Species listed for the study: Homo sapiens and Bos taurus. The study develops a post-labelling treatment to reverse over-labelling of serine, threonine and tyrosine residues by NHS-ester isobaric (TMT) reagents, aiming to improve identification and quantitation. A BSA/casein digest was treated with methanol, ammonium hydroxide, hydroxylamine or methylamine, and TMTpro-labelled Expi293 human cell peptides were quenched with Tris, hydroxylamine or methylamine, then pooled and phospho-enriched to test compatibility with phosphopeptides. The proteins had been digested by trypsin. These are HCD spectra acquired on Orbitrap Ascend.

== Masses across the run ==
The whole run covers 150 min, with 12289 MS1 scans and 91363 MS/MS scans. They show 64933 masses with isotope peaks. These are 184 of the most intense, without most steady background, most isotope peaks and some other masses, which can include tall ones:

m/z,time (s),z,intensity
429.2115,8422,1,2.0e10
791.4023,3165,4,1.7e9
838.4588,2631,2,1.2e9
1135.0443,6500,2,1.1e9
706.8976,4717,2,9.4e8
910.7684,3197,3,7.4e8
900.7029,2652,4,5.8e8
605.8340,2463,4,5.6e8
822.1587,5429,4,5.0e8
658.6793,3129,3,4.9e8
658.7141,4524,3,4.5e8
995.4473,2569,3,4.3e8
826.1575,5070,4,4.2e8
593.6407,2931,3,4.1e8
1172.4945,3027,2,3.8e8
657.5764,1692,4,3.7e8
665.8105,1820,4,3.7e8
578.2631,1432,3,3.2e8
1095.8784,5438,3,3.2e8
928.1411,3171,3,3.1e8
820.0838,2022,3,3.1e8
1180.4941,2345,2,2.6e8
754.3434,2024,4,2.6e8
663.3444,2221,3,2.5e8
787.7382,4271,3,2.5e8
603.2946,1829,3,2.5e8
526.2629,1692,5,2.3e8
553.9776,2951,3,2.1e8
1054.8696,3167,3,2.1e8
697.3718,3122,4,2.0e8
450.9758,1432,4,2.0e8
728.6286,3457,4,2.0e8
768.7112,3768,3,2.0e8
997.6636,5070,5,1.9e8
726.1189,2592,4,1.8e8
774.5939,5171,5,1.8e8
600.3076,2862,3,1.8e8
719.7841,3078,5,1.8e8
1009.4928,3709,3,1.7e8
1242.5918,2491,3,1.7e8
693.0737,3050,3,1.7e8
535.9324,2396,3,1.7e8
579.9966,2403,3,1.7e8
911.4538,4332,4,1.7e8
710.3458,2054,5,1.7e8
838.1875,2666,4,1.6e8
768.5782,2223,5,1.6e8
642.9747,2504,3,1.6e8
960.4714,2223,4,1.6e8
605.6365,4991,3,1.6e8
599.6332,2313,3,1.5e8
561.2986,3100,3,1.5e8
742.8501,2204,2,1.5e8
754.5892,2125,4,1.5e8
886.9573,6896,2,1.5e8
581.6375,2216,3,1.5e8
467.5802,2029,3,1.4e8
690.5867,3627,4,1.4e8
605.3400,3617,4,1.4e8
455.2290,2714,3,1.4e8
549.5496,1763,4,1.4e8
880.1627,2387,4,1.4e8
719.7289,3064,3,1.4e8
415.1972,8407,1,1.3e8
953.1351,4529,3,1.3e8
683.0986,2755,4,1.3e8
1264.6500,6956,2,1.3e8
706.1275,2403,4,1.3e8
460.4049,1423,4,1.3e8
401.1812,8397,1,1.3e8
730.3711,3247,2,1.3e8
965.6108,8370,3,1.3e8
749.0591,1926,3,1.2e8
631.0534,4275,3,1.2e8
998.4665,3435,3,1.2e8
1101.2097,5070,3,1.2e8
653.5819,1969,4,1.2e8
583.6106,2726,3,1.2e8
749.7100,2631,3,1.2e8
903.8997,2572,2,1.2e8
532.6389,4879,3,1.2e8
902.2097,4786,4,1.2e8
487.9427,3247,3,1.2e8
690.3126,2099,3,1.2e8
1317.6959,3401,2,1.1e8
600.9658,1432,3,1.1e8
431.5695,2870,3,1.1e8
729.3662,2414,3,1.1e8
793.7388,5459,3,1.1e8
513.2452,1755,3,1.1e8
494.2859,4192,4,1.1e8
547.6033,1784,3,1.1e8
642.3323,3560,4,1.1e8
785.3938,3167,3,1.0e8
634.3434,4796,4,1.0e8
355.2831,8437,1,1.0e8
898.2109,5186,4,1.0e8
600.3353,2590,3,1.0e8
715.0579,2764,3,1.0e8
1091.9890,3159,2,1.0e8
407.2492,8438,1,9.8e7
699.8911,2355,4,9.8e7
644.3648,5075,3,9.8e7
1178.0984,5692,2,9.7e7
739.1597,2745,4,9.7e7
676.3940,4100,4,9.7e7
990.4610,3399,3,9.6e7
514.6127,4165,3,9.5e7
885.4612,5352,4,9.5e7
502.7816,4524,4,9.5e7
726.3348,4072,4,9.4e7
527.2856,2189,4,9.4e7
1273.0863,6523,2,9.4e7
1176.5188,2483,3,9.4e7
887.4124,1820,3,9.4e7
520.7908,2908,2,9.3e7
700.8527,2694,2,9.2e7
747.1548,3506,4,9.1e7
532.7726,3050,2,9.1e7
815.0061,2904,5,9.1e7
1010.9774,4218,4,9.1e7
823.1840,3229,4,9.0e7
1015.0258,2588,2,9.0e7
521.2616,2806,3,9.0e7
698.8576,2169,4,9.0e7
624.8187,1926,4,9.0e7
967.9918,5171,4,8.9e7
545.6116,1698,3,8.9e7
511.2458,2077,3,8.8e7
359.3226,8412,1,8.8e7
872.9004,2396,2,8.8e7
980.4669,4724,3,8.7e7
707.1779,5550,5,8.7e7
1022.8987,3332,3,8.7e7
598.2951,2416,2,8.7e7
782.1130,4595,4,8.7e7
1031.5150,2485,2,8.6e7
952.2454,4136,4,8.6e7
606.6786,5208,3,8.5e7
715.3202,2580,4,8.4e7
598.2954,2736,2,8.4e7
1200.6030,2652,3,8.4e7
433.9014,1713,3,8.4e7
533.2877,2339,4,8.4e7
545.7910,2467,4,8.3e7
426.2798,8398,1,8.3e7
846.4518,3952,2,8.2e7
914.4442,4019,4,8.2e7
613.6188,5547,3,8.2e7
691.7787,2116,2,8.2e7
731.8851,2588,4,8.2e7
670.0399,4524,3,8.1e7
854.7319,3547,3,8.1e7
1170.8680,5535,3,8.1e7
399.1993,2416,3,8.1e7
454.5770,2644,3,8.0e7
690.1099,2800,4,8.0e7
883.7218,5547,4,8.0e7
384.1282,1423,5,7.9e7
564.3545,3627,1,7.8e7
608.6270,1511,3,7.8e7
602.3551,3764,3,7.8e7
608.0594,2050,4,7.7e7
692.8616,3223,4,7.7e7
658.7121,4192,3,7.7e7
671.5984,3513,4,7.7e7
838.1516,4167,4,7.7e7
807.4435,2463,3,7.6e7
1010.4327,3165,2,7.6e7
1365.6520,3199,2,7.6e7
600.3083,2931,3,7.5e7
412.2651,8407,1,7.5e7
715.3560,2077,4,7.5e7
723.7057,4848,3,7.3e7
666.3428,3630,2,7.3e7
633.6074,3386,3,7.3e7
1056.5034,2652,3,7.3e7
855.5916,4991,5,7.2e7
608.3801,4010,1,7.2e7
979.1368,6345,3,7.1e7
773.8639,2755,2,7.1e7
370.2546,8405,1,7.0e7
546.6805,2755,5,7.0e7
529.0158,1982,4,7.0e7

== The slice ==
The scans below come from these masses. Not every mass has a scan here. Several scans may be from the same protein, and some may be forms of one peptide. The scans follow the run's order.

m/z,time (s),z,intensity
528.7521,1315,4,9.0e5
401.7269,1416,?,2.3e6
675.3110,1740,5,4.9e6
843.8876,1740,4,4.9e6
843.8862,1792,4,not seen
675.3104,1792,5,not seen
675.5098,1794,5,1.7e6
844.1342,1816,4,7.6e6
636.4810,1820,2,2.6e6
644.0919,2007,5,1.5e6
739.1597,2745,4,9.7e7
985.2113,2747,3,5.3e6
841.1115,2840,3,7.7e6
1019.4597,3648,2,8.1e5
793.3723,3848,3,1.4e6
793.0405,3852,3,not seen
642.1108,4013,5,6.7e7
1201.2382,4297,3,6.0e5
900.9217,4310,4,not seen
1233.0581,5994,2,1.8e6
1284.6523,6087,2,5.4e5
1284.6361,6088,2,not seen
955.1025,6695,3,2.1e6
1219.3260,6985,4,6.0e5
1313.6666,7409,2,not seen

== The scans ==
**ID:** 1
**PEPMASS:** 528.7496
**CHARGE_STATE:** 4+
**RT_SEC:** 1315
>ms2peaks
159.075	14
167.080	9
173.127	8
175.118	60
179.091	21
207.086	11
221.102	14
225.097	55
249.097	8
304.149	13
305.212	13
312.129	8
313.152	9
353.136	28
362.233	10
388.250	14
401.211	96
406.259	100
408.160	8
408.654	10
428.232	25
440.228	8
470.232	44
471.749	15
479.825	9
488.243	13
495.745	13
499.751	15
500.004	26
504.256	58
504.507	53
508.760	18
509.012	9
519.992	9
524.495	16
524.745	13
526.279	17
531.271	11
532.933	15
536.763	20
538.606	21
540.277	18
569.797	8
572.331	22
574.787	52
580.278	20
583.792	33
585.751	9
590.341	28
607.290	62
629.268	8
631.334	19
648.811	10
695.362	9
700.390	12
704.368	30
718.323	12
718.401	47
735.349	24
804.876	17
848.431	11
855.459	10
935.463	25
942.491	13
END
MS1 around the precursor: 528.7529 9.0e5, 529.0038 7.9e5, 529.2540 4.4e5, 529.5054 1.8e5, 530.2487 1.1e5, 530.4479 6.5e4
Candidate: (+304.21)-TPSQHSHSIQHS(+79.97)PER - almost certain, 99%
From: Bcl-2-associated transcription factor 1 (BCLAF1, Q9NYF8)
Peak assignments:
175.118: y1
207.086: int. HS-H2O
225.097: int. HS
304.149: y5-H3PO4++
305.212: whole tag
312.129: int. SHS
353.136: y5++
401.211: y3
406.259: b1
408.160: y6-H2O++
408.654: y6-NH3++
428.232: b5++
470.232: y4-H3PO4
471.749: b6++
504.256: parent-H3PO4++++
504.507: parent-H3PO4++++ iso1
524.495: parent-NH3++++
524.745: parent-NH3++++ iso1
531.271: b7-H2O++
536.763: y9-H3PO4++
540.277: b7++
572.331: b3-H2O
574.787: b8-H2O++
580.278: y10-H3PO4++
583.792: b8++
585.751: y9++
590.341: b3
607.290: y5-H3PO4
629.268: y10++
631.334: b9-H2O++
648.811: y11-H3PO4++
695.362: b10-H2O++
700.390: b4-H2O
704.368: b10++
718.401: b4
735.349: y6-H3PO4
804.876: y14-H3PO4++
848.431: y7-H3PO4
855.459: b5
935.463: y8-H3PO4
942.491: b6

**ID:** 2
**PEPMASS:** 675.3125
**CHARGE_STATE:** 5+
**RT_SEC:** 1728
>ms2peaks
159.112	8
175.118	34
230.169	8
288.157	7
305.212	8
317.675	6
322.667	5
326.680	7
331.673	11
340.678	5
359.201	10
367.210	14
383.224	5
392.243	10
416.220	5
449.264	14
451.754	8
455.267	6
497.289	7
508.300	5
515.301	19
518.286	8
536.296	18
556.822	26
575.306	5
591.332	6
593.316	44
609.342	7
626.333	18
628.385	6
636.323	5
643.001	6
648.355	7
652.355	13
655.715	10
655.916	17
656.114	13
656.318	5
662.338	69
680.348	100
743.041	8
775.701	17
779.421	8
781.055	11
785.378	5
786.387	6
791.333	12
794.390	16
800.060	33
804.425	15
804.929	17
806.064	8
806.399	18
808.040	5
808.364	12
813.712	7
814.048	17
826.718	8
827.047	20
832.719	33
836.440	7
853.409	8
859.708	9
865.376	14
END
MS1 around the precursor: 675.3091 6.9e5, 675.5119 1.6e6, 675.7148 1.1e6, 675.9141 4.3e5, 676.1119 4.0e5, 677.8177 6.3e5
Candidate: (+304.21)-SGSGSVGNGSSRYS(+79.97)PSQNS(+79.97)PIHHIPSRR - highly likely, 85%; (+304.21)-SGSGSVGNGSS(+79.97)RYSPSQNS(+79.97)PIHHIPSRR - less likely, 5%; (+304.21)-SGSGSVGNGS(+79.97)SRYSPSQNS(+79.97)PIHHIPSRR - less likely, 5%
From: Bcl-2-associated transcription factor 1 (BCLAF1, Q9NYF8)
Peak assignments (top candidate):
175.118: y1
305.212: whole tag
383.224: y6++
392.243: b1
449.264: b2
451.754: y7++
497.289: y4-H2O
508.300: y8++
515.301: y4
518.286: b3-H2O
536.296: b3
556.822: y9++
575.306: b4-H2O
591.332: y10-H3PO4++
593.316: b4
628.385: y5
648.355: y11-H3PO4++
652.355: a5
655.715: parent-H3PO4^5
655.916: parent-H3PO4^5 iso1
656.114: parent-H3PO4^5 iso2
656.318: parent-H3PO4^5 iso3
662.338: b5-H2O
680.348: b5
779.421: b6
785.378: b14-H3PO4++
804.425: y14-H3PO4++
804.929: y14-H3PO4++ iso1
808.364: y20+++
836.440: b7
853.409: y14++
865.376: y22+++

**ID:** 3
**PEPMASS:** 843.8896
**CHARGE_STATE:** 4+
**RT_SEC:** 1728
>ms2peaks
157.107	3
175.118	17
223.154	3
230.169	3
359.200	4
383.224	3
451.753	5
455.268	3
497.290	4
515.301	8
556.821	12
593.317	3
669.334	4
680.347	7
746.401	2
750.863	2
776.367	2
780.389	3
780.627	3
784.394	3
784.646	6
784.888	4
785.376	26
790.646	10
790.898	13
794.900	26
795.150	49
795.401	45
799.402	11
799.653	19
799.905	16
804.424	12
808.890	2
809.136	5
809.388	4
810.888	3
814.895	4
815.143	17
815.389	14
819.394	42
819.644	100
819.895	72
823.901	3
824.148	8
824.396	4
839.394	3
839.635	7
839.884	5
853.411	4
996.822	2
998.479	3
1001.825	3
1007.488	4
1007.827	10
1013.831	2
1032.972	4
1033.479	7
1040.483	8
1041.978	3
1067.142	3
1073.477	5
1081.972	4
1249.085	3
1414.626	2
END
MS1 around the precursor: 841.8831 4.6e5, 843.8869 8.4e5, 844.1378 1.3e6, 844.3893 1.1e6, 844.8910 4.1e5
Same neutral mass as scan 2, in a different charge state and at about the same time. The peaks in common include that scan's b4, b5, y1, y4, y6++, y7++, y9++ and y14++.
Candidate: (+304.21)-SGSGSVGNGSSRYS(+79.97)PSQNS(+79.97)PIHHIPSRR - more likely than not, 75%; (+304.21)-SGSGSVGNGSSRYS(+79.97)PS(+79.97)QNSPIHHIPSRR - less likely, 10%
From: Bcl-2-associated transcription factor 1 (BCLAF1, Q9NYF8)
Peak assignments (top candidate):
157.107: y1-H2O
175.118: y1
383.224: y6++
451.753: y7++
497.290: y4-H2O
515.301: y4
556.821: y9++
593.317: b4
669.334: b12++
680.347: b5
750.863: b13++
785.376: b14-H3PO4++
804.424: y14-H3PO4++
819.394: parent-H3PO4++++
819.644: parent-H3PO4++++ iso1
819.895: parent-H3PO4++++ iso2
839.635: parent-NH3++++
839.884: parent-NH3++++ iso1
853.411: y14++
1081.972: b19-H3PO4++

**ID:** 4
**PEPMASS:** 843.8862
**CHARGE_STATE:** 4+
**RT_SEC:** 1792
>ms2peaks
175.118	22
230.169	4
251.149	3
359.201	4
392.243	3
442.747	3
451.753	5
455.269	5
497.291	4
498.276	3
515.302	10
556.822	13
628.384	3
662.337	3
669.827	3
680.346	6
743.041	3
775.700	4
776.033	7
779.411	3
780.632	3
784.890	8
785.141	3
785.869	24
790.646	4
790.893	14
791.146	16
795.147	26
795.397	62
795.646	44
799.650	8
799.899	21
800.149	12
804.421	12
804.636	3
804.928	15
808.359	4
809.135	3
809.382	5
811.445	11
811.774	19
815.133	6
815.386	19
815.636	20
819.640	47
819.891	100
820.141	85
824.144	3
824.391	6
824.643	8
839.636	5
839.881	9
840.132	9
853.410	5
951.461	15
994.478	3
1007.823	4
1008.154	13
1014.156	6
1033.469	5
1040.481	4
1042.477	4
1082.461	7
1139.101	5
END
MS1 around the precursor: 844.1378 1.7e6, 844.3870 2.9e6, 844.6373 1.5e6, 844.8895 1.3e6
The same neutral mass as scan 2, in a different charge state. The peaks in common include that scan's b6, y1, y4, y5, y7++, y9++, y14++ and y20+++.
Candidate: (+304.21)-SGSGSVGNGSSRYS(+79.97)PSQNS(+79.97)PIHHIPSRR - about even, 55%; (+304.21)-SGSGSVGNGSSRYS(+79.97)PS(+79.97)QNSPIHHIPSRR - less likely, 10%; (+304.21)-SGSGSVGNGS(+79.97)SRYSPSQNS(+79.97)PIHHIPSRR - less likely, 10%; (+304.21)-SGSGSVGNGSS(+79.97)RYSPSQNS(+79.97)PIHHIPSRR - less likely, 10%
From: Bcl-2-associated transcription factor 1 (BCLAF1, Q9NYF8)
Peak assignments (top candidate):
175.118: y1
392.243: b1
442.747: y7-H2O++
451.753: y7++
497.291: y4-H2O
498.276: y4-NH3
515.302: y4
556.822: y9++
628.384: y5
662.337: b5-H2O
680.346: b5
779.411: b6
804.421: y14-H3PO4++
804.928: y14-H3PO4++ iso1
808.359: y20+++
839.636: parent-NH3++++
839.881: parent-NH3++++ iso1
840.132: parent-NH3++++ iso2
853.410: y14++

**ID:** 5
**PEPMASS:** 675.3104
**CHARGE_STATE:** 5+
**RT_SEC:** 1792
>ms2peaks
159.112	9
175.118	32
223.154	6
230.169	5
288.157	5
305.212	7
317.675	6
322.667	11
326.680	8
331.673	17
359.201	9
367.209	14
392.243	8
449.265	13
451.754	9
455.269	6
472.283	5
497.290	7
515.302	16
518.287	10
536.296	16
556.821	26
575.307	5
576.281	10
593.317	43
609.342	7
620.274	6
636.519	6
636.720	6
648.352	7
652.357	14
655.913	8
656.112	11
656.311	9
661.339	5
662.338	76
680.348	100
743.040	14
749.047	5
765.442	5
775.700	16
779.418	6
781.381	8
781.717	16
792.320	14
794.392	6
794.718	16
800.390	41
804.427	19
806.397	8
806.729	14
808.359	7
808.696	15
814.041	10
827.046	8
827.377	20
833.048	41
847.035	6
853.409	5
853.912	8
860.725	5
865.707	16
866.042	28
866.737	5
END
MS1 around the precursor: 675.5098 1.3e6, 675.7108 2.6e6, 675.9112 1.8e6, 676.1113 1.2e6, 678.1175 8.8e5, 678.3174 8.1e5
The same precursor as scan 2. Shared peaks include scan 2's b5, b6, y1, y4, y7++, y9++, y14++ and y20+++.
Candidate: (+304.21)-SGSGSVGNGSSRYS(+79.97)PSQNS(+79.97)PIHHIPSRR - more likely than not, 70%; (+304.21)-SGSGSVGNGS(+79.97)SRYSPSQNS(+79.97)PIHHIPSRR - less likely, 10%; (+304.21)-SGSGSVGNGSS(+79.97)RYSPSQNS(+79.97)PIHHIPSRR - less likely, 10%
From: Bcl-2-associated transcription factor 1 (BCLAF1, Q9NYF8)
Peak assignments (top candidate):
175.118: y1
305.212: whole tag
392.243: b1
449.265: b2
451.754: y7++
497.290: y4-H2O
515.302: y4
518.287: b3-H2O
536.296: b3
556.821: y9++
575.307: b4-H2O
593.317: b4
648.352: y11-H3PO4++
652.357: a5
662.338: b5-H2O
680.348: b5
765.442: y6
779.418: b6
804.427: y14-H3PO4++
808.359: y20+++
808.696: y20+++ iso1
853.409: y14++
853.912: y14++ iso1

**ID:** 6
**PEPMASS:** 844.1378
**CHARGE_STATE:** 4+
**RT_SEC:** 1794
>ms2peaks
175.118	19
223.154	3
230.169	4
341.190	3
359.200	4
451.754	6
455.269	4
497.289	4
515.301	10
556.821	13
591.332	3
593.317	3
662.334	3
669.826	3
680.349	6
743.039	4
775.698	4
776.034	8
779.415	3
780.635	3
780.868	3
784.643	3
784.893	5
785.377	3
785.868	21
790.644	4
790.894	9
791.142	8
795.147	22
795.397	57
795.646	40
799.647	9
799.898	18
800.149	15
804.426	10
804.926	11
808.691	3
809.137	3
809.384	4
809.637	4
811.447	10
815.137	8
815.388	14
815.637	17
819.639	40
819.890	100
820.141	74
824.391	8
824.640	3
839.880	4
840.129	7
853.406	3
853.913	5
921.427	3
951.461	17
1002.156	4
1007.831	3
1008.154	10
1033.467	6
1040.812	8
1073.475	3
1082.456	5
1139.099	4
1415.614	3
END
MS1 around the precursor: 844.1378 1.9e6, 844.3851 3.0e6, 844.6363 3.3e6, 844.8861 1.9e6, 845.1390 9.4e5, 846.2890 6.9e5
Candidate: (+304.21)-SGSGSVGNGSSRYS(+79.97)PSQNS(+79.97)PIHHIPSRR at M+1 - about even, 55%; (+304.21)-SGSGSVGNGS(+79.97)SRYSPSQNS(+79.97)PIHHIPSRR at M+1 - less likely, 10%; (+304.21)-SGSGSVGNGSS(+79.97)RYSPSQNS(+79.97)PIHHIPSRR at M+1 - less likely, 10%; (+304.21)-SGSGSVGN(+0.98)GS(+79.97)SRYSPS(+79.97)QNSPIHHIPSRR - less likely, 5%
From: Bcl-2-associated transcription factor 1 (BCLAF1, Q9NYF8)
Peak assignments (top candidate):
175.118: y1
451.754: y7++
497.289: y4-H2O
515.301: y4
556.821: y9++
591.332: y10-H3PO4++
593.317: b4
662.334: b5-H2O
680.349: b5
779.415: b6
785.377: b14-H3PO4++
804.426: y14-H3PO4++
804.926: y14-H3PO4++ iso1
853.406: y14++
853.913: y14++ iso1

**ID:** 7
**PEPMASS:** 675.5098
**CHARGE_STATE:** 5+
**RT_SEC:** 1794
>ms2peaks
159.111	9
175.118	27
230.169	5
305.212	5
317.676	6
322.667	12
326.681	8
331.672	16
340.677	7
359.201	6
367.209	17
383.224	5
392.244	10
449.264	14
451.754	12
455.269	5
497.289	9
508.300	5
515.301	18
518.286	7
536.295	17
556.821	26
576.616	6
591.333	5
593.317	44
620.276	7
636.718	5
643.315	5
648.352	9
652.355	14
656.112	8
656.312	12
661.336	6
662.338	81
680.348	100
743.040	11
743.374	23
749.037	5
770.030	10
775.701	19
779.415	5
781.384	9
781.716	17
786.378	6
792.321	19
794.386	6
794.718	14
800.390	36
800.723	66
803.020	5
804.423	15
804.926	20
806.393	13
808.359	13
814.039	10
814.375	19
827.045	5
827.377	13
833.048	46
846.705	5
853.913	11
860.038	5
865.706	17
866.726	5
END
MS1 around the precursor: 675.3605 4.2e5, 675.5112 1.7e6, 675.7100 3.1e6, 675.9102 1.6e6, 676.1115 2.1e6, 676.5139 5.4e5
Candidate: (+304.21)-SGSGSVGNGSSRYS(+79.97)PSQNS(+79.97)PIHHIPSRR at M+1 - about even, 50%; (+304.21)-SGSGSVGN(+0.98)GS(+79.97)SRYSPSQNS(+79.97)PIHHIPSRR - less likely, 15%; (+304.21)-SGSGSVGNGS(+79.97)SRYSPSQNS(+79.97)PIHHIPSRR at M+1 - less likely, 10%; (+304.21)-SGSGSVGNGSS(+79.97)RYSPSQNS(+79.97)PIHHIPSRR at M+1 - less likely, 10%
From: Bcl-2-associated transcription factor 1 (BCLAF1, Q9NYF8)
Peak assignments (top candidate):
175.118: y1
305.212: whole tag
383.224: y6++
392.244: b1
449.264: b2
451.754: y7++
497.289: y4-H2O
508.300: y8++
515.301: y4
518.286: b3-H2O
536.295: b3
556.821: y9++
591.333: y10-H3PO4++
593.317: b4
648.352: y11-H3PO4++
652.355: a5
662.338: b5-H2O
680.348: b5
779.415: b6
804.423: y14-H3PO4++
804.926: y14-H3PO4++ iso1
808.359: y20+++

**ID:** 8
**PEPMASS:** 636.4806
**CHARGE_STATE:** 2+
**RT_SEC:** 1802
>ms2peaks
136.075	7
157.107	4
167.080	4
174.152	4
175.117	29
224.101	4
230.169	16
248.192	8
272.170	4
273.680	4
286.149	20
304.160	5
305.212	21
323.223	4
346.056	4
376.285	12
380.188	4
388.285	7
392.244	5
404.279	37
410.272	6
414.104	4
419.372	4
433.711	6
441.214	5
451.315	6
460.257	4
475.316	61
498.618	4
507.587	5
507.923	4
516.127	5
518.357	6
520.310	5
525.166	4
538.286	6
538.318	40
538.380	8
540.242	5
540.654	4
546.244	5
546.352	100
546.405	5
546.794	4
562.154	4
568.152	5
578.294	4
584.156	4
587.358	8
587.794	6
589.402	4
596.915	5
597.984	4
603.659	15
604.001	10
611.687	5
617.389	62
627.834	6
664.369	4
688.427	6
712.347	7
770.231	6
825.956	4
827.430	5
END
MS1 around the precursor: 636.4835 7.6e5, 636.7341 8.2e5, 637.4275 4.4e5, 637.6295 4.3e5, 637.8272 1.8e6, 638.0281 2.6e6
Candidate: none found

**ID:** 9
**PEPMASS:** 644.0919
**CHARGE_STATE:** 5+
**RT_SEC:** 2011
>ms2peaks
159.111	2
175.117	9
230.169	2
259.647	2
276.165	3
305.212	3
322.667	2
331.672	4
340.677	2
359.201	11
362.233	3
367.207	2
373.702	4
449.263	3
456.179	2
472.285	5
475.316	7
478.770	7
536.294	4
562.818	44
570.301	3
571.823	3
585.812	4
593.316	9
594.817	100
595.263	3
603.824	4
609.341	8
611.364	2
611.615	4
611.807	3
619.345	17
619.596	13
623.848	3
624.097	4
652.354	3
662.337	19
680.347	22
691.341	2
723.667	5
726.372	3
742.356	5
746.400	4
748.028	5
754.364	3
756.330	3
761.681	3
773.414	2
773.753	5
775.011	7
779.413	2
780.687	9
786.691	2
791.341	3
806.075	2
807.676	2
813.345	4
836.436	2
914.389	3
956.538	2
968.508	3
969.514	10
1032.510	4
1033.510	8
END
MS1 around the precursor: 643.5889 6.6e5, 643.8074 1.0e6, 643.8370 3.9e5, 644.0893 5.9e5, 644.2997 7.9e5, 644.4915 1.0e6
Compared with scan 2, this peptide measures about 156.10 Da lighter. The peaks in common include scan 2's b2, b3, b4, b5, b6, b7 and y1. Moved by the same mass, divided by the ion's charge: that scan's y4 to 359.201 (y3 here), y5 to 472.285 (y4 here), y7++ to 373.702 (y6++ here), y9++ to 478.770 (y8++ here), y20+++ to 756.330 (y19+++ here).
Candidate: (+304.21)-SGSGSVGNGSSRYS(+79.97)PSQNS(+79.97)PIHHIPSR - about even, 60%; (+304.21)-SGSGSVGNGSS(+79.97)RYSPSQNS(+79.97)PIHHIPSR - less likely, 15%; (+304.21)-SGSGSVGNGS(+79.97)SRYSPSQNS(+79.97)PIHHIPSR - less likely, 15%; (+304.21)-SGSGSVGNGSSRY(+79.97)SPSQNS(+79.97)PIHHIPSR - less likely, 5%
From: Bcl-2-associated transcription factor 1 (BCLAF1, Q9NYF8)
Peak assignments (top candidate):
175.117: y1
305.212: whole tag
359.201: y3
373.702: y6++
449.263: b2
472.285: y4
478.770: y8++
536.294: b3
570.301: y10-H3PO4++
593.316: b4
609.341: y5
652.354: a5
662.337: b5-H2O
680.347: b5
726.372: y13-H3PO4++
742.356: b13-NH3++
746.400: y6
756.330: y19+++
779.413: b6
813.345: y21+++
836.436: b7
956.538: y8

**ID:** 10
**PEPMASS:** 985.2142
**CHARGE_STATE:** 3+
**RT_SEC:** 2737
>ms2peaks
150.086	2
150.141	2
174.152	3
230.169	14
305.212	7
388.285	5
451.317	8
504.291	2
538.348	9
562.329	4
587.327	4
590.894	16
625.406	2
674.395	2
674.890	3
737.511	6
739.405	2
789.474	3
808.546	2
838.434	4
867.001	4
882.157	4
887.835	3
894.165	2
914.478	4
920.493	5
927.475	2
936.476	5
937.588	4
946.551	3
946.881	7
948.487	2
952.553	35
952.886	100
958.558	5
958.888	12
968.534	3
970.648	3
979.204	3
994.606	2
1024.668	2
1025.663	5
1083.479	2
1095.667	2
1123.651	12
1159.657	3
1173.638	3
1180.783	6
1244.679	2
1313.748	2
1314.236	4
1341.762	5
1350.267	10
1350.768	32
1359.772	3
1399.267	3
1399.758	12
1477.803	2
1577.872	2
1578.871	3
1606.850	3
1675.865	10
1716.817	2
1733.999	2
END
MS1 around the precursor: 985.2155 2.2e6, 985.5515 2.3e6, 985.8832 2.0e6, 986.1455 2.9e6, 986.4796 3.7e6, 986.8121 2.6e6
Candidate: (+304.21)-K(+304.21)AEGEPQEES(+79.97)PLK(+304.21)SK(+304.21) - almost certain, 99%
From: Bcl-2-associated transcription factor 1 (BCLAF1, Q9NYF8)
Peak assignments:
305.212: whole tag
451.317: y1
538.348: y2
562.329: b5++
590.894: y5++
625.406: y6-H3PO4++
674.395: y6++
674.890: b7++
737.511: b1
739.405: b8++
808.546: b2
838.434: b10-H3PO4++
867.001: y10-H3PO4++
937.588: b3
952.553: parent-H3PO4+++
952.886: parent-H3PO4+++ iso1
970.648: y3
979.204: parent-H2O+++
994.606: b4
1123.651: b5
1159.657: b13-H3PO4++
1180.783: y5
1477.803: b8
1606.850: b9
1675.865: b10-H3PO4

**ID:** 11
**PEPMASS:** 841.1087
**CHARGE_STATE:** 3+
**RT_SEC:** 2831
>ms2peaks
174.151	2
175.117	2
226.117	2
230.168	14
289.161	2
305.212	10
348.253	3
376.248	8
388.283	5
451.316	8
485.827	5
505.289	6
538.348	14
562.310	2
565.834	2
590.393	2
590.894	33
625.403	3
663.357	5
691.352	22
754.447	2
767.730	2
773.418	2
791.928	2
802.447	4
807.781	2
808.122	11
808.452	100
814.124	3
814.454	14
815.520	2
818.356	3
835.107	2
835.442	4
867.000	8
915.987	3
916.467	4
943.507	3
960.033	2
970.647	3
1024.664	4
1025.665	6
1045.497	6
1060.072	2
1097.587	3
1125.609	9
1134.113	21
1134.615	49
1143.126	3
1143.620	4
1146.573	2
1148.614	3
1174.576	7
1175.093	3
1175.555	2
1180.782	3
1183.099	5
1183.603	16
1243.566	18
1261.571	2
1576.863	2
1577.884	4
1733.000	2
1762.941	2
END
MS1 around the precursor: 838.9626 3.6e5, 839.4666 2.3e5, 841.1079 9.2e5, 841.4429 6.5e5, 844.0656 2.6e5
Compared with scan 10, the neutral mass is about 432.32 Da lighter. The peaks in common include scan 10's y1, y2, y3, y5 and y5++. Shifted by that mass: scan 10's b8 to 1045.497 (b7 here).
Candidate: (+304.21)-AEGEPQEES(+79.97)PLK(+304.21)SK(+304.21) - almost certain, 99%
From: Bcl-2-associated transcription factor 1 (BCLAF1, Q9NYF8)
Peak assignments:
226.117: int. PQ
305.212: whole tag
348.253: a1
376.248: b1
451.316: y1
485.827: y3++
505.289: b2
538.348: y2
562.310: b3
590.894: y5++
625.403: y6-H3PO4++
663.357: a4
691.352: b4
754.447: y8-H3PO4++
808.452: parent-H3PO4+++
835.107: parent-H2O+++
835.442: parent-NH3+++
867.000: y10-H3PO4++
915.987: y10++
916.467: b6
943.507: b12-H3PO4++
960.033: y12-H3PO4++
970.647: y3
1045.497: b7
1180.782: y5
1243.566: b9-H3PO4
1733.000: y10-H3PO4

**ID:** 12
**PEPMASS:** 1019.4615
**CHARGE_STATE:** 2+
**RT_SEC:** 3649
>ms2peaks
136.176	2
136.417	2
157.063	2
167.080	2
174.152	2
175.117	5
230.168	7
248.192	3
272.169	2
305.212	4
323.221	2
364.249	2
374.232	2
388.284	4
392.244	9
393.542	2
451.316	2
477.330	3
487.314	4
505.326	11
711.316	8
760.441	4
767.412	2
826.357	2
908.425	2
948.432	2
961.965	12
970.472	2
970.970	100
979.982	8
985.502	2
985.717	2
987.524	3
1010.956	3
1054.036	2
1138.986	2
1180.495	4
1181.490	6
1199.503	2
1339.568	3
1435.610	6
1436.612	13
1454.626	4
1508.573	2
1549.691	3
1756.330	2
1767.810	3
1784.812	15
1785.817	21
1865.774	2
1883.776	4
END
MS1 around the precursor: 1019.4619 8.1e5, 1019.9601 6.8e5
Candidate: (+304.21)-SLPASPSTS(+79.97)DFC(+57.02)QTR - less likely, 30%; (+304.21)-SLPASPS(+79.97)TSDFC(+57.02)QTR - less likely, 30%; (+304.21)-SLPAS(+79.97)PSTSDFC(+57.02)QTR - less likely, 15%; (+304.21)-SLPASPST(+79.97)SDFC(+57.02)QTR - less likely, 15%
From: Afadin- and alpha-actinin-binding protein (SSX2IP, Q9Y2D8)
Peak assignments (top candidate):
175.117: y1
305.212: whole tag
364.249: a1
392.244: b1
477.330: a2
487.314: b2-H2O
505.326: b2
711.316: y5
760.441: b5
826.357: y6
970.472: parent-H3PO4++
1010.956: parent-NH3++
1180.495: y10-H3PO4
1435.610: y13-H3PO4

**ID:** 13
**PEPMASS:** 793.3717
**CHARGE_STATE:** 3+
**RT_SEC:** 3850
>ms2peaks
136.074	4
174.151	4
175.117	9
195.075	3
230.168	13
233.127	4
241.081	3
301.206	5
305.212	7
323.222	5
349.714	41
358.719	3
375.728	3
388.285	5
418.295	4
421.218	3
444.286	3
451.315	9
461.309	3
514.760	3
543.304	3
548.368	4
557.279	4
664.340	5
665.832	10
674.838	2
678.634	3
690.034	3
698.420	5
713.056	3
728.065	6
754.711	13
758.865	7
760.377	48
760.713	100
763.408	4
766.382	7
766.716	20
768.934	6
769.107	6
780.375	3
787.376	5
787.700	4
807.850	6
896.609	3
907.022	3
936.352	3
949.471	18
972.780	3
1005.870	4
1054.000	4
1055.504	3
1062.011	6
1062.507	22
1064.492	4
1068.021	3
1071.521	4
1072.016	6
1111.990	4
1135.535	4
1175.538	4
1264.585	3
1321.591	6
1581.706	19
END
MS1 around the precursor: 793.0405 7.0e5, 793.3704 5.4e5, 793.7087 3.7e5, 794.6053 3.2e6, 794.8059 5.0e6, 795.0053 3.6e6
Candidate: (+304.21)-RPAS(+79.97)PYGEADGEVAMVTSR at M+1 - almost certain, 99%
From: Transcription factor SOX-5 (SOX5, P35711)
Peak assignments:
136.074: immonium Y
175.117: y1
305.212: whole tag
349.714: b4-H3PO4++
461.309: b1
557.279: b7++
664.340: y6
665.832: b10-H3PO4++
698.420: b4-H3PO4
758.865: b12-H3PO4++
760.377: parent-H3PO4+++
760.713: parent-H3PO4+++ iso1
763.408: y7
807.850: b12++
949.471: y9
1064.492: y10
1135.535: y11
1264.585: y12
1321.591: y13
1581.706: y15

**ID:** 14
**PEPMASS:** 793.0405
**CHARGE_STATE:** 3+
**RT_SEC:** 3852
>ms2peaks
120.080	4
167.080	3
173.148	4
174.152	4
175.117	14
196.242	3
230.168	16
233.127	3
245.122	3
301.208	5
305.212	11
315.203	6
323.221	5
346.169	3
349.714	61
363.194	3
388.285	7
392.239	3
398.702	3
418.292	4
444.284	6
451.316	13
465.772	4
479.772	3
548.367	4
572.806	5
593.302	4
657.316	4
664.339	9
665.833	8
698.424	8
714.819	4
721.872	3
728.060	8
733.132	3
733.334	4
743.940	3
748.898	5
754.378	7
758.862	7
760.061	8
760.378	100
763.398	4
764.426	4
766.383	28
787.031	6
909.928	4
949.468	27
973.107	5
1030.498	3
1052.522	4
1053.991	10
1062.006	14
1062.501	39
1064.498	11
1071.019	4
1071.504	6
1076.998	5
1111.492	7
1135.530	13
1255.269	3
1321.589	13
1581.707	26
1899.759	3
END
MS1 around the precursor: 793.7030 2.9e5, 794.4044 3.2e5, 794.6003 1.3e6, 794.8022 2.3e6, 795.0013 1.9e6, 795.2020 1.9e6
Candidate: (+304.21)-RPAS(+79.97)PYGEADGEVAMVTSR - almost certain, 99%
From: Transcription factor SOX-5 (SOX5, P35711)
Peak assignments:
175.117: y1
245.122: y2-NH3
305.212: whole tag
315.203: b3++
346.169: y3-NH3
349.714: b4-H3PO4++
363.194: y3
398.702: b4++
479.772: b6-H3PO4++
572.806: b8-H3PO4++
593.302: y5
664.339: y6
665.833: b10-H3PO4++
698.424: b4-H3PO4
714.819: b10++
758.862: b12-H3PO4++
760.378: parent-H3PO4+++
787.031: parent-H2O+++
949.468: y9
1064.498: y10
1135.530: y11
1321.589: y13
1581.707: y15
1899.759: y18-NH3

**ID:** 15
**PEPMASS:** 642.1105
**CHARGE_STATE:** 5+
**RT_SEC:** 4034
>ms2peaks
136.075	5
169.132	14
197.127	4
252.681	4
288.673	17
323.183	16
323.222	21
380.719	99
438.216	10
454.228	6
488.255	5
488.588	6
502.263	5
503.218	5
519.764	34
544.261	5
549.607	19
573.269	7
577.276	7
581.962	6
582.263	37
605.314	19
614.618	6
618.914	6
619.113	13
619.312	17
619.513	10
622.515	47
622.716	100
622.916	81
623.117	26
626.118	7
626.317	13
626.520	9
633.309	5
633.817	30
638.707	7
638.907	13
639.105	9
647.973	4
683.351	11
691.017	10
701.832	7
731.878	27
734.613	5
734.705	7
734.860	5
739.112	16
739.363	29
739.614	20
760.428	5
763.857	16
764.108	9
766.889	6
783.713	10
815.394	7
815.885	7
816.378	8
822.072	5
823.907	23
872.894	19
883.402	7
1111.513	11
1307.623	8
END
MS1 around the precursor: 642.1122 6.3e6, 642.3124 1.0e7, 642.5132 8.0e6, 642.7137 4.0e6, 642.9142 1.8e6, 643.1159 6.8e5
Candidate: unknown

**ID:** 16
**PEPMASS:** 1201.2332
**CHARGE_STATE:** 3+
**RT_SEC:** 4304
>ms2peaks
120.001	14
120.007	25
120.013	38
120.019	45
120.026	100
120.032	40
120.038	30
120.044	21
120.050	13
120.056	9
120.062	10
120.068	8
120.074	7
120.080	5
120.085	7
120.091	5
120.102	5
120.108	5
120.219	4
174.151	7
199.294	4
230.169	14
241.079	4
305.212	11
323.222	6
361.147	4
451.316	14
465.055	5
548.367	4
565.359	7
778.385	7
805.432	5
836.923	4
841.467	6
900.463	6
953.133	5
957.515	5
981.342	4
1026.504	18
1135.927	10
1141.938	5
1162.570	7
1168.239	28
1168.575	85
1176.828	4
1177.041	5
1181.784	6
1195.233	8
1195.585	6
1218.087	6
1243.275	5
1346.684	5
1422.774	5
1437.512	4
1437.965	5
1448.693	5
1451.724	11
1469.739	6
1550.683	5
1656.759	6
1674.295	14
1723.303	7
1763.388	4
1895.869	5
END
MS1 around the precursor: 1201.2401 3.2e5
Candidate: (+304.21)-SQEEPK(+304.21)DTFEHDPSES(+79.97)IDEFNK(+304.21) at M+1 - about even, 50%; (+304.21)-SQEEPK(+304.21)DTFEHDPS(+79.97)ESIDEFNK(+304.21) at M+1 - about even, 40%
From: Bcl-2-associated transcription factor 1 (BCLAF1, Q9NYF8)
Peak assignments (top candidate):
120.080: immonium F
305.212: whole tag
451.316: y1
565.359: y2
778.385: b4
841.467: y4
900.463: b10++
1026.504: b12++
1168.239: parent-H3PO4+++
1168.575: parent-H3PO4+++ iso1
1195.233: parent-NH3+++
1422.774: b7
1451.724: y10-H3PO4

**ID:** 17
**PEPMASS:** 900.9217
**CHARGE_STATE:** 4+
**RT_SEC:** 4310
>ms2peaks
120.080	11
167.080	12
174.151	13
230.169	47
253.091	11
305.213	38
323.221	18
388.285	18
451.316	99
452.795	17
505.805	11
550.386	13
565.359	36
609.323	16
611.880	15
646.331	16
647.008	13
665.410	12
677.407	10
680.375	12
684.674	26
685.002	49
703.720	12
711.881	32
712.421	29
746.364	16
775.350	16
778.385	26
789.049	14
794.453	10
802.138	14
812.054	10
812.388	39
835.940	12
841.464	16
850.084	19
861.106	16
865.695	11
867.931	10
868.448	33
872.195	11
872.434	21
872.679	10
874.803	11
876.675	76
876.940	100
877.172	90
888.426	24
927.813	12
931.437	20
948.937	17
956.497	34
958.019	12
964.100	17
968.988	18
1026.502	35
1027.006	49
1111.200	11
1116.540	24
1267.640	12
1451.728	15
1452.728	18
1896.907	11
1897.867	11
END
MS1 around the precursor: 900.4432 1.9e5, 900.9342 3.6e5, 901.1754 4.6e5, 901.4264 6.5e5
Candidate: (+304.21)-SQEEPK(+304.21)DTFEHDPSES(+79.97)IDEFNK(+304.21) - about even, 60%; (+304.21)-SQEEPK(+304.21)DTFEHDPS(+79.97)ESIDEFNK(+304.21) - less likely, 35%
From: Bcl-2-associated transcription factor 1 (BCLAF1, Q9NYF8)
Peak assignments (top candidate):
120.080: immonium F
305.213: whole tag
451.316: y1
565.359: y2
646.331: b11+++
684.674: b12+++
685.002: b12+++ iso1
711.881: b7++
712.421: y3
775.350: y10++
778.385: b4
789.049: b15+++
835.940: b9++
841.464: y4
956.497: y5
968.988: b11++
1026.502: b12++
1027.006: b12++ iso1
1267.640: y8-H3PO4
1451.728: y10-H3PO4
1452.728: y10-H3PO4 iso1

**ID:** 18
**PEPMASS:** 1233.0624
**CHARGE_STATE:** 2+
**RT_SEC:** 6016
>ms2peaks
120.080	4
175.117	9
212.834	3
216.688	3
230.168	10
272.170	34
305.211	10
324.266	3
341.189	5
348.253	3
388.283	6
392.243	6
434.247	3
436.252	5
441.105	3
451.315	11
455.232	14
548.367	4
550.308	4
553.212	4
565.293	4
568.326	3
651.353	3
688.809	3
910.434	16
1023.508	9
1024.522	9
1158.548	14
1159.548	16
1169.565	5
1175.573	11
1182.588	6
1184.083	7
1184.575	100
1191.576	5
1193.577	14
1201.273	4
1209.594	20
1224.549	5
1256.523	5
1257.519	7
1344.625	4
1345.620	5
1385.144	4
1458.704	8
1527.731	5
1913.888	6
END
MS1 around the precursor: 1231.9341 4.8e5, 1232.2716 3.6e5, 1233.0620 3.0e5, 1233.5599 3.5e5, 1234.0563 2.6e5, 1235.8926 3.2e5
Candidate: (+304.21)-SSATSGDIWPGLSAYDNS(+79.97)PR - almost certain, 99%
From: Bcl-2-associated transcription factor 1 (BCLAF1, Q9NYF8)
Peak assignments:
175.117: y1
272.170: y2
305.211: whole tag
341.189: y3-H3PO4
392.243: b1
455.232: y4-H3PO4
550.308: b3
553.212: y4
651.353: b4
910.434: b7
1023.508: b8
1158.548: y11-H3PO4
1159.548: y11-H3PO4 iso1
1184.083: parent-H3PO4++
1191.576: b9-H2O
1209.594: b9
1224.549: parent-NH3++
1256.523: y11
1257.519: y11 iso1
1344.625: y12-H3PO4
1345.620: y12-H3PO4 iso1

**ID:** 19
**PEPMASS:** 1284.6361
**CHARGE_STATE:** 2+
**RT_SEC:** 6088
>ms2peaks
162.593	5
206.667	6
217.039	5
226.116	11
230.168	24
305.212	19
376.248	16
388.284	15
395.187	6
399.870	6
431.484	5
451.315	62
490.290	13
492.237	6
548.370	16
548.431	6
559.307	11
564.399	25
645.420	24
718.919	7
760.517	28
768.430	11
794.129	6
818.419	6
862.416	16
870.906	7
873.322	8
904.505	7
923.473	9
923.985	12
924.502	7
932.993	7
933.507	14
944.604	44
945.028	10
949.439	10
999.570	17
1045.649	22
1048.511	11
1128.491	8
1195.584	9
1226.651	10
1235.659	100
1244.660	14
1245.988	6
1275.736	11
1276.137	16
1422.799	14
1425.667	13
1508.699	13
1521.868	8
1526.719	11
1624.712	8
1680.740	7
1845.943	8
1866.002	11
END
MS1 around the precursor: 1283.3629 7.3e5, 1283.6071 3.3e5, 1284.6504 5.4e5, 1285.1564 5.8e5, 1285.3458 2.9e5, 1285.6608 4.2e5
Candidate: (+304.21)-ANS(+79.97)TSDSVFTETPSPVLK(+304.21) - more likely than not, 70%; (+304.21)-ANSTS(+79.97)DSVFTETPSPVLK(+304.21) - less likely, 15%; (+304.21)-ANST(+79.97)SDSVFTETPSPVLK(+304.21) - less likely, 10%
From: Cdc42 effector protein 3 (CDC42EP3, Q9UKI2)
Peak assignments (top candidate):
305.212: whole tag
376.248: b1
451.315: y1
490.290: b2
559.307: b3-H3PO4
564.399: y2
760.517: y4
862.416: b6-H3PO4
944.604: y6
949.439: b7-H3PO4
1045.649: y7
1048.511: b8-H3PO4
1195.584: b9-H3PO4
1235.659: parent-H3PO4++
1275.736: y9
1276.137: parent-NH3++
1422.799: y10
1425.667: b11-H3PO4
1521.868: y11
1526.719: b12-H3PO4

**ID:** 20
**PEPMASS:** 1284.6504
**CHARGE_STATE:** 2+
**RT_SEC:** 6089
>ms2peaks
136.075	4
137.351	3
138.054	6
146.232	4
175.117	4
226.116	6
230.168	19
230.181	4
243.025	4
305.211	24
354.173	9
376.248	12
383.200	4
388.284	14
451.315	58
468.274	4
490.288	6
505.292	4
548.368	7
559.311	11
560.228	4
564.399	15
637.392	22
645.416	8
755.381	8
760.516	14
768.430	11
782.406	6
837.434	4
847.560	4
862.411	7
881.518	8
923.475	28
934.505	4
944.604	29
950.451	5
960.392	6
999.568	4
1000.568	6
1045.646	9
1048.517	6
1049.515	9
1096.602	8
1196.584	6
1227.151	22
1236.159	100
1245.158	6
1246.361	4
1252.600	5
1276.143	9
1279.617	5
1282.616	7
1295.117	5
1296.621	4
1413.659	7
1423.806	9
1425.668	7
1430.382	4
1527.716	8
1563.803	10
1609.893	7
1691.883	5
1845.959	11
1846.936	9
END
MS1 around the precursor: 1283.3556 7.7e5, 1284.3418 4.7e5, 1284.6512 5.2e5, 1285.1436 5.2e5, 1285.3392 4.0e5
Candidate: (+304.21)-ANS(+79.97)TSDSVFTETPSPVLK(+304.21) - more likely than not, 80%; (+304.21)-ANSTS(+79.97)DSVFTETPSPVLK(+304.21) - less likely, 10%; (+304.21)-ANST(+79.97)SDSVFTETPSPVLK(+304.21) - less likely, 5%
From: Cdc42 effector protein 3 (CDC42EP3, Q9UKI2)
Peak assignments (top candidate):
305.211: whole tag
376.248: b1
451.315: y1
490.288: b2
559.311: b3-H3PO4
564.399: y2
760.516: y4
847.560: y5
862.411: b6-H3PO4
944.604: y6
960.392: b6
1045.646: y7
1048.517: b8-H3PO4
1276.143: parent-NH3++
1296.621: b10-H3PO4
1425.668: b11-H3PO4

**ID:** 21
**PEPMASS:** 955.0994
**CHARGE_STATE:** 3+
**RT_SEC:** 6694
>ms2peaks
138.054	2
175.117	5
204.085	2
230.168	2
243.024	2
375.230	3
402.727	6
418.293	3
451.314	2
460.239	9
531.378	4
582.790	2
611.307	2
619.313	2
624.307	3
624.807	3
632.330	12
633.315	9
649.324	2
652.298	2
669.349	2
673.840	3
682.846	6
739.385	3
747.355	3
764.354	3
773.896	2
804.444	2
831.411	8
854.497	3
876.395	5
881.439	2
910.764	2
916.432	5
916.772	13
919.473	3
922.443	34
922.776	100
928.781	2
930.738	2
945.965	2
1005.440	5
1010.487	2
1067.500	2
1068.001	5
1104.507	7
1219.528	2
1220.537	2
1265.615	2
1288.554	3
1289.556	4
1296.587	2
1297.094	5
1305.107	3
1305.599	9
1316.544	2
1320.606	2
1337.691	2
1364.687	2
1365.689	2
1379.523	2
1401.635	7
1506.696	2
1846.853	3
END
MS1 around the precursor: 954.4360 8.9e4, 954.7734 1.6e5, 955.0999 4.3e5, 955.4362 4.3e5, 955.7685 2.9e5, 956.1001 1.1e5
Candidate: (+304.21)-ERVDDSTGTVIS(+79.97)DVEEDAGELSR - almost certain, 99%
From: Afadin- and alpha-actinin-binding protein (SSX2IP, Q9Y2D8)
Peak assignments:
175.117: y1
375.230: y3
402.727: b4++
460.239: b5++
582.790: b8++
624.307: b9-H2O++
624.807: b9-H2O++ iso1
632.330: y6
633.315: b9++
673.840: b10-H2O++
682.846: b10++
739.385: b11++
747.355: y7
773.896: b12-H3PO4++
804.444: b4
831.411: b13-H3PO4++
876.395: y8
919.473: b5
922.443: parent-H3PO4+++
922.776: parent-H3PO4+++ iso1
1005.440: y9
1067.500: b17-H3PO4++
1104.507: y10
1219.528: y11
1220.537: y11 iso1
1265.615: b9
1288.554: y12-H3PO4
1289.556: y12-H3PO4 iso1
1364.687: b10
1365.689: b10 iso1
1401.635: y13-H3PO4
1846.853: y18-H3PO4

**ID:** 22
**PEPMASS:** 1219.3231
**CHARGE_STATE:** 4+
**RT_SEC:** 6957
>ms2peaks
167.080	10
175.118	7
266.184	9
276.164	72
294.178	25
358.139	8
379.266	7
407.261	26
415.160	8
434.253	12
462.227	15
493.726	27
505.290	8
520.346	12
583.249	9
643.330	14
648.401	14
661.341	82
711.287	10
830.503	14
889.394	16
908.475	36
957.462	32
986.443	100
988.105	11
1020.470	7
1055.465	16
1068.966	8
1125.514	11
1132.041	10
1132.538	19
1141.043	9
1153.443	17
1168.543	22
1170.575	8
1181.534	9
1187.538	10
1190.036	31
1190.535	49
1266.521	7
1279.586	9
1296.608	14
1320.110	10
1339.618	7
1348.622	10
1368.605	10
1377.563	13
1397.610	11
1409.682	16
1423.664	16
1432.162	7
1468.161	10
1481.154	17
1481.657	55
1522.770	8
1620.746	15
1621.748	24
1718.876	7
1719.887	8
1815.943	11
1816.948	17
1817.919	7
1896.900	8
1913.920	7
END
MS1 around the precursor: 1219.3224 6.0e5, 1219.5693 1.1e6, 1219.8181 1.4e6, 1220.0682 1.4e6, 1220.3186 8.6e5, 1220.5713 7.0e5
Candidate: (+304.21)-EASSSACDLPREVWLLETPQADDFWCEGEPYPGPK(+304.21)VFP - about even, 60%
From: 2-aminoethanethiol dioxygenase (ADO, Q96SZ5), if the peptide is right
Peak assignments:
434.253: b1
505.290: b2
661.341: b4-H2O
1055.465: b8
1168.543: b9
1170.575: y18-H2O++
1409.682: b23++

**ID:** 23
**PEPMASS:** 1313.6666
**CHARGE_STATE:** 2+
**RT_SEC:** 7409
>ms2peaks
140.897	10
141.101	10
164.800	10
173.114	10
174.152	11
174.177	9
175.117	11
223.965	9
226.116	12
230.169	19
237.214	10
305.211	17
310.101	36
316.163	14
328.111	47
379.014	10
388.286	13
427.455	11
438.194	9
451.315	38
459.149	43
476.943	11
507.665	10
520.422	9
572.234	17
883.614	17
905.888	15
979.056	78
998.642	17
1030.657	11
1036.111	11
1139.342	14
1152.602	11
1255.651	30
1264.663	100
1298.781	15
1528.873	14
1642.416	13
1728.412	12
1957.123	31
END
Candidate: (+42.01)-S(+79.97)SEMLPAFIETSNVDK(+304.21)K(+304.21) - more likely than not, 65%; (+42.01)-SS(+79.97)EMLPAFIETSNVDK(+304.21)K(+304.21) - less likely, 30%
From: tRNA methyltransferase 10 homolog A (TRMT10A, Q8TBZ6)
Peak assignments (top candidate):
305.211: whole tag
316.163: int. PAF
328.111: b3-H3PO4
451.315: y1
459.149: b4-H3PO4
572.234: b5-H3PO4
883.614: y2
979.056: y12++
998.642: y3
1264.663: parent-H3PO4++
1298.781: y6
1528.873: y8
1957.123: y12

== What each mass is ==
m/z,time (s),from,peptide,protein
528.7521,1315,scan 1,(+304.21)-TPSQHSHSIQHS(+79.97)PER,BCLAF1
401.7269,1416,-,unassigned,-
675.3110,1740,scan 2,(+304.21)-SGSGSVGNGSSRYS(+79.97)PSQNS(+79.97)PIHHIPSRR (site uncertain),BCLAF1
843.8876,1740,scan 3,(+304.21)-SGSGSVGNGSSRYS(+79.97)PSQNS(+79.97)PIHHIPSRR (site uncertain),BCLAF1
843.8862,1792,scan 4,(+304.21)-SGSGSVGNGSSRYS(+79.97)PSQNS(+79.97)PIHHIPSRR (site uncertain),BCLAF1
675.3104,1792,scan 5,(+304.21)-SGSGSVGNGSSRYS(+79.97)PSQNS(+79.97)PIHHIPSRR (site uncertain),BCLAF1
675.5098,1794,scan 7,(+304.21)-SGSGSVGNGSSRYS(+79.97)PSQNS(+79.97)PIHHIPSRR at M+1 (modification uncertain),BCLAF1
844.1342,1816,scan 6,(+304.21)-SGSGSVGNGSSRYS(+79.97)PSQNS(+79.97)PIHHIPSRR at M+1 (modification uncertain),BCLAF1
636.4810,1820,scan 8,unassigned,-
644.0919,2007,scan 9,(+304.21)-SGSGSVGNGSSRYS(+79.97)PSQNS(+79.97)PIHHIPSR (site uncertain),BCLAF1
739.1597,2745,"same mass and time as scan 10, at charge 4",(+304.21)-K(+304.21)AEGEPQEES(+79.97)PLK(+304.21)SK(+304.21),BCLAF1
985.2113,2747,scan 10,(+304.21)-K(+304.21)AEGEPQEES(+79.97)PLK(+304.21)SK(+304.21),BCLAF1
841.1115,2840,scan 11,(+304.21)-AEGEPQEES(+79.97)PLK(+304.21)SK(+304.21),BCLAF1
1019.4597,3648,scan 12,(+304.21)-SLPASPSTS(+79.97)DFC(+57.02)QTR (site uncertain),SSX2IP
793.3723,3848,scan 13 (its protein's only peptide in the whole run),(+304.21)-RPAS(+79.97)PYGEADGEVAMVTSR at M+1,SOX5 (rests on one peptide)
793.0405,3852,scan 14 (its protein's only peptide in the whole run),(+304.21)-RPAS(+79.97)PYGEADGEVAMVTSR,SOX5 (rests on one peptide)
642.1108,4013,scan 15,unassigned,-
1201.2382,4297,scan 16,(+304.21)-SQEEPK(+304.21)DTFEHDPSES(+79.97)IDEFNK(+304.21) at M+1 (site uncertain),BCLAF1
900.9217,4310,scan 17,(+304.21)-SQEEPK(+304.21)DTFEHDPSES(+79.97)IDEFNK(+304.21) (site uncertain),BCLAF1
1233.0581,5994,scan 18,(+304.21)-SSATSGDIWPGLSAYDNS(+79.97)PR,BCLAF1
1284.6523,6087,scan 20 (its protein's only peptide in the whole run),(+304.21)-ANS(+79.97)TSDSVFTETPSPVLK(+304.21) (site uncertain),CDC42EP3 (rests on one peptide)
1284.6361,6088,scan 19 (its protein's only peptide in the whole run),(+304.21)-ANS(+79.97)TSDSVFTETPSPVLK(+304.21) (site uncertain),CDC42EP3 (rests on one peptide)
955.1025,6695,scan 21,(+304.21)-ERVDDSTGTVIS(+79.97)DVEEDAGELSR,SSX2IP
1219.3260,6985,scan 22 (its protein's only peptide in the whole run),(+304.21)-EASSSACDLPREVWLLETPQADDFWCEGEPYPGPK(+304.21)VFP (uncertain),"ADO, if the peptide is right (rests on one peptide)"
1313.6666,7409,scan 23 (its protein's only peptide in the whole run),(+42.01)-S(+79.97)SEMLPAFIETSNVDK(+304.21)K(+304.21) (site uncertain),TRMT10A (rests on one peptide)

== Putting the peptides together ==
- Scans 1, 2, 3, 4, 5, 6, 7, 9, 10, 11, 16, 17 and 18: 7 peptides of Bcl-2-associated transcription factor 1 (BCLAF1, Q9NYF8). These scans cover residues 168-224 and 257-299 of its 920 residues.
- Scans 12 and 21: 2 peptides of Afadin- and alpha-actinin-binding protein (SSX2IP, Q9Y2D8). These scans cover residues 301-323 and 536-550 of its 614 residues.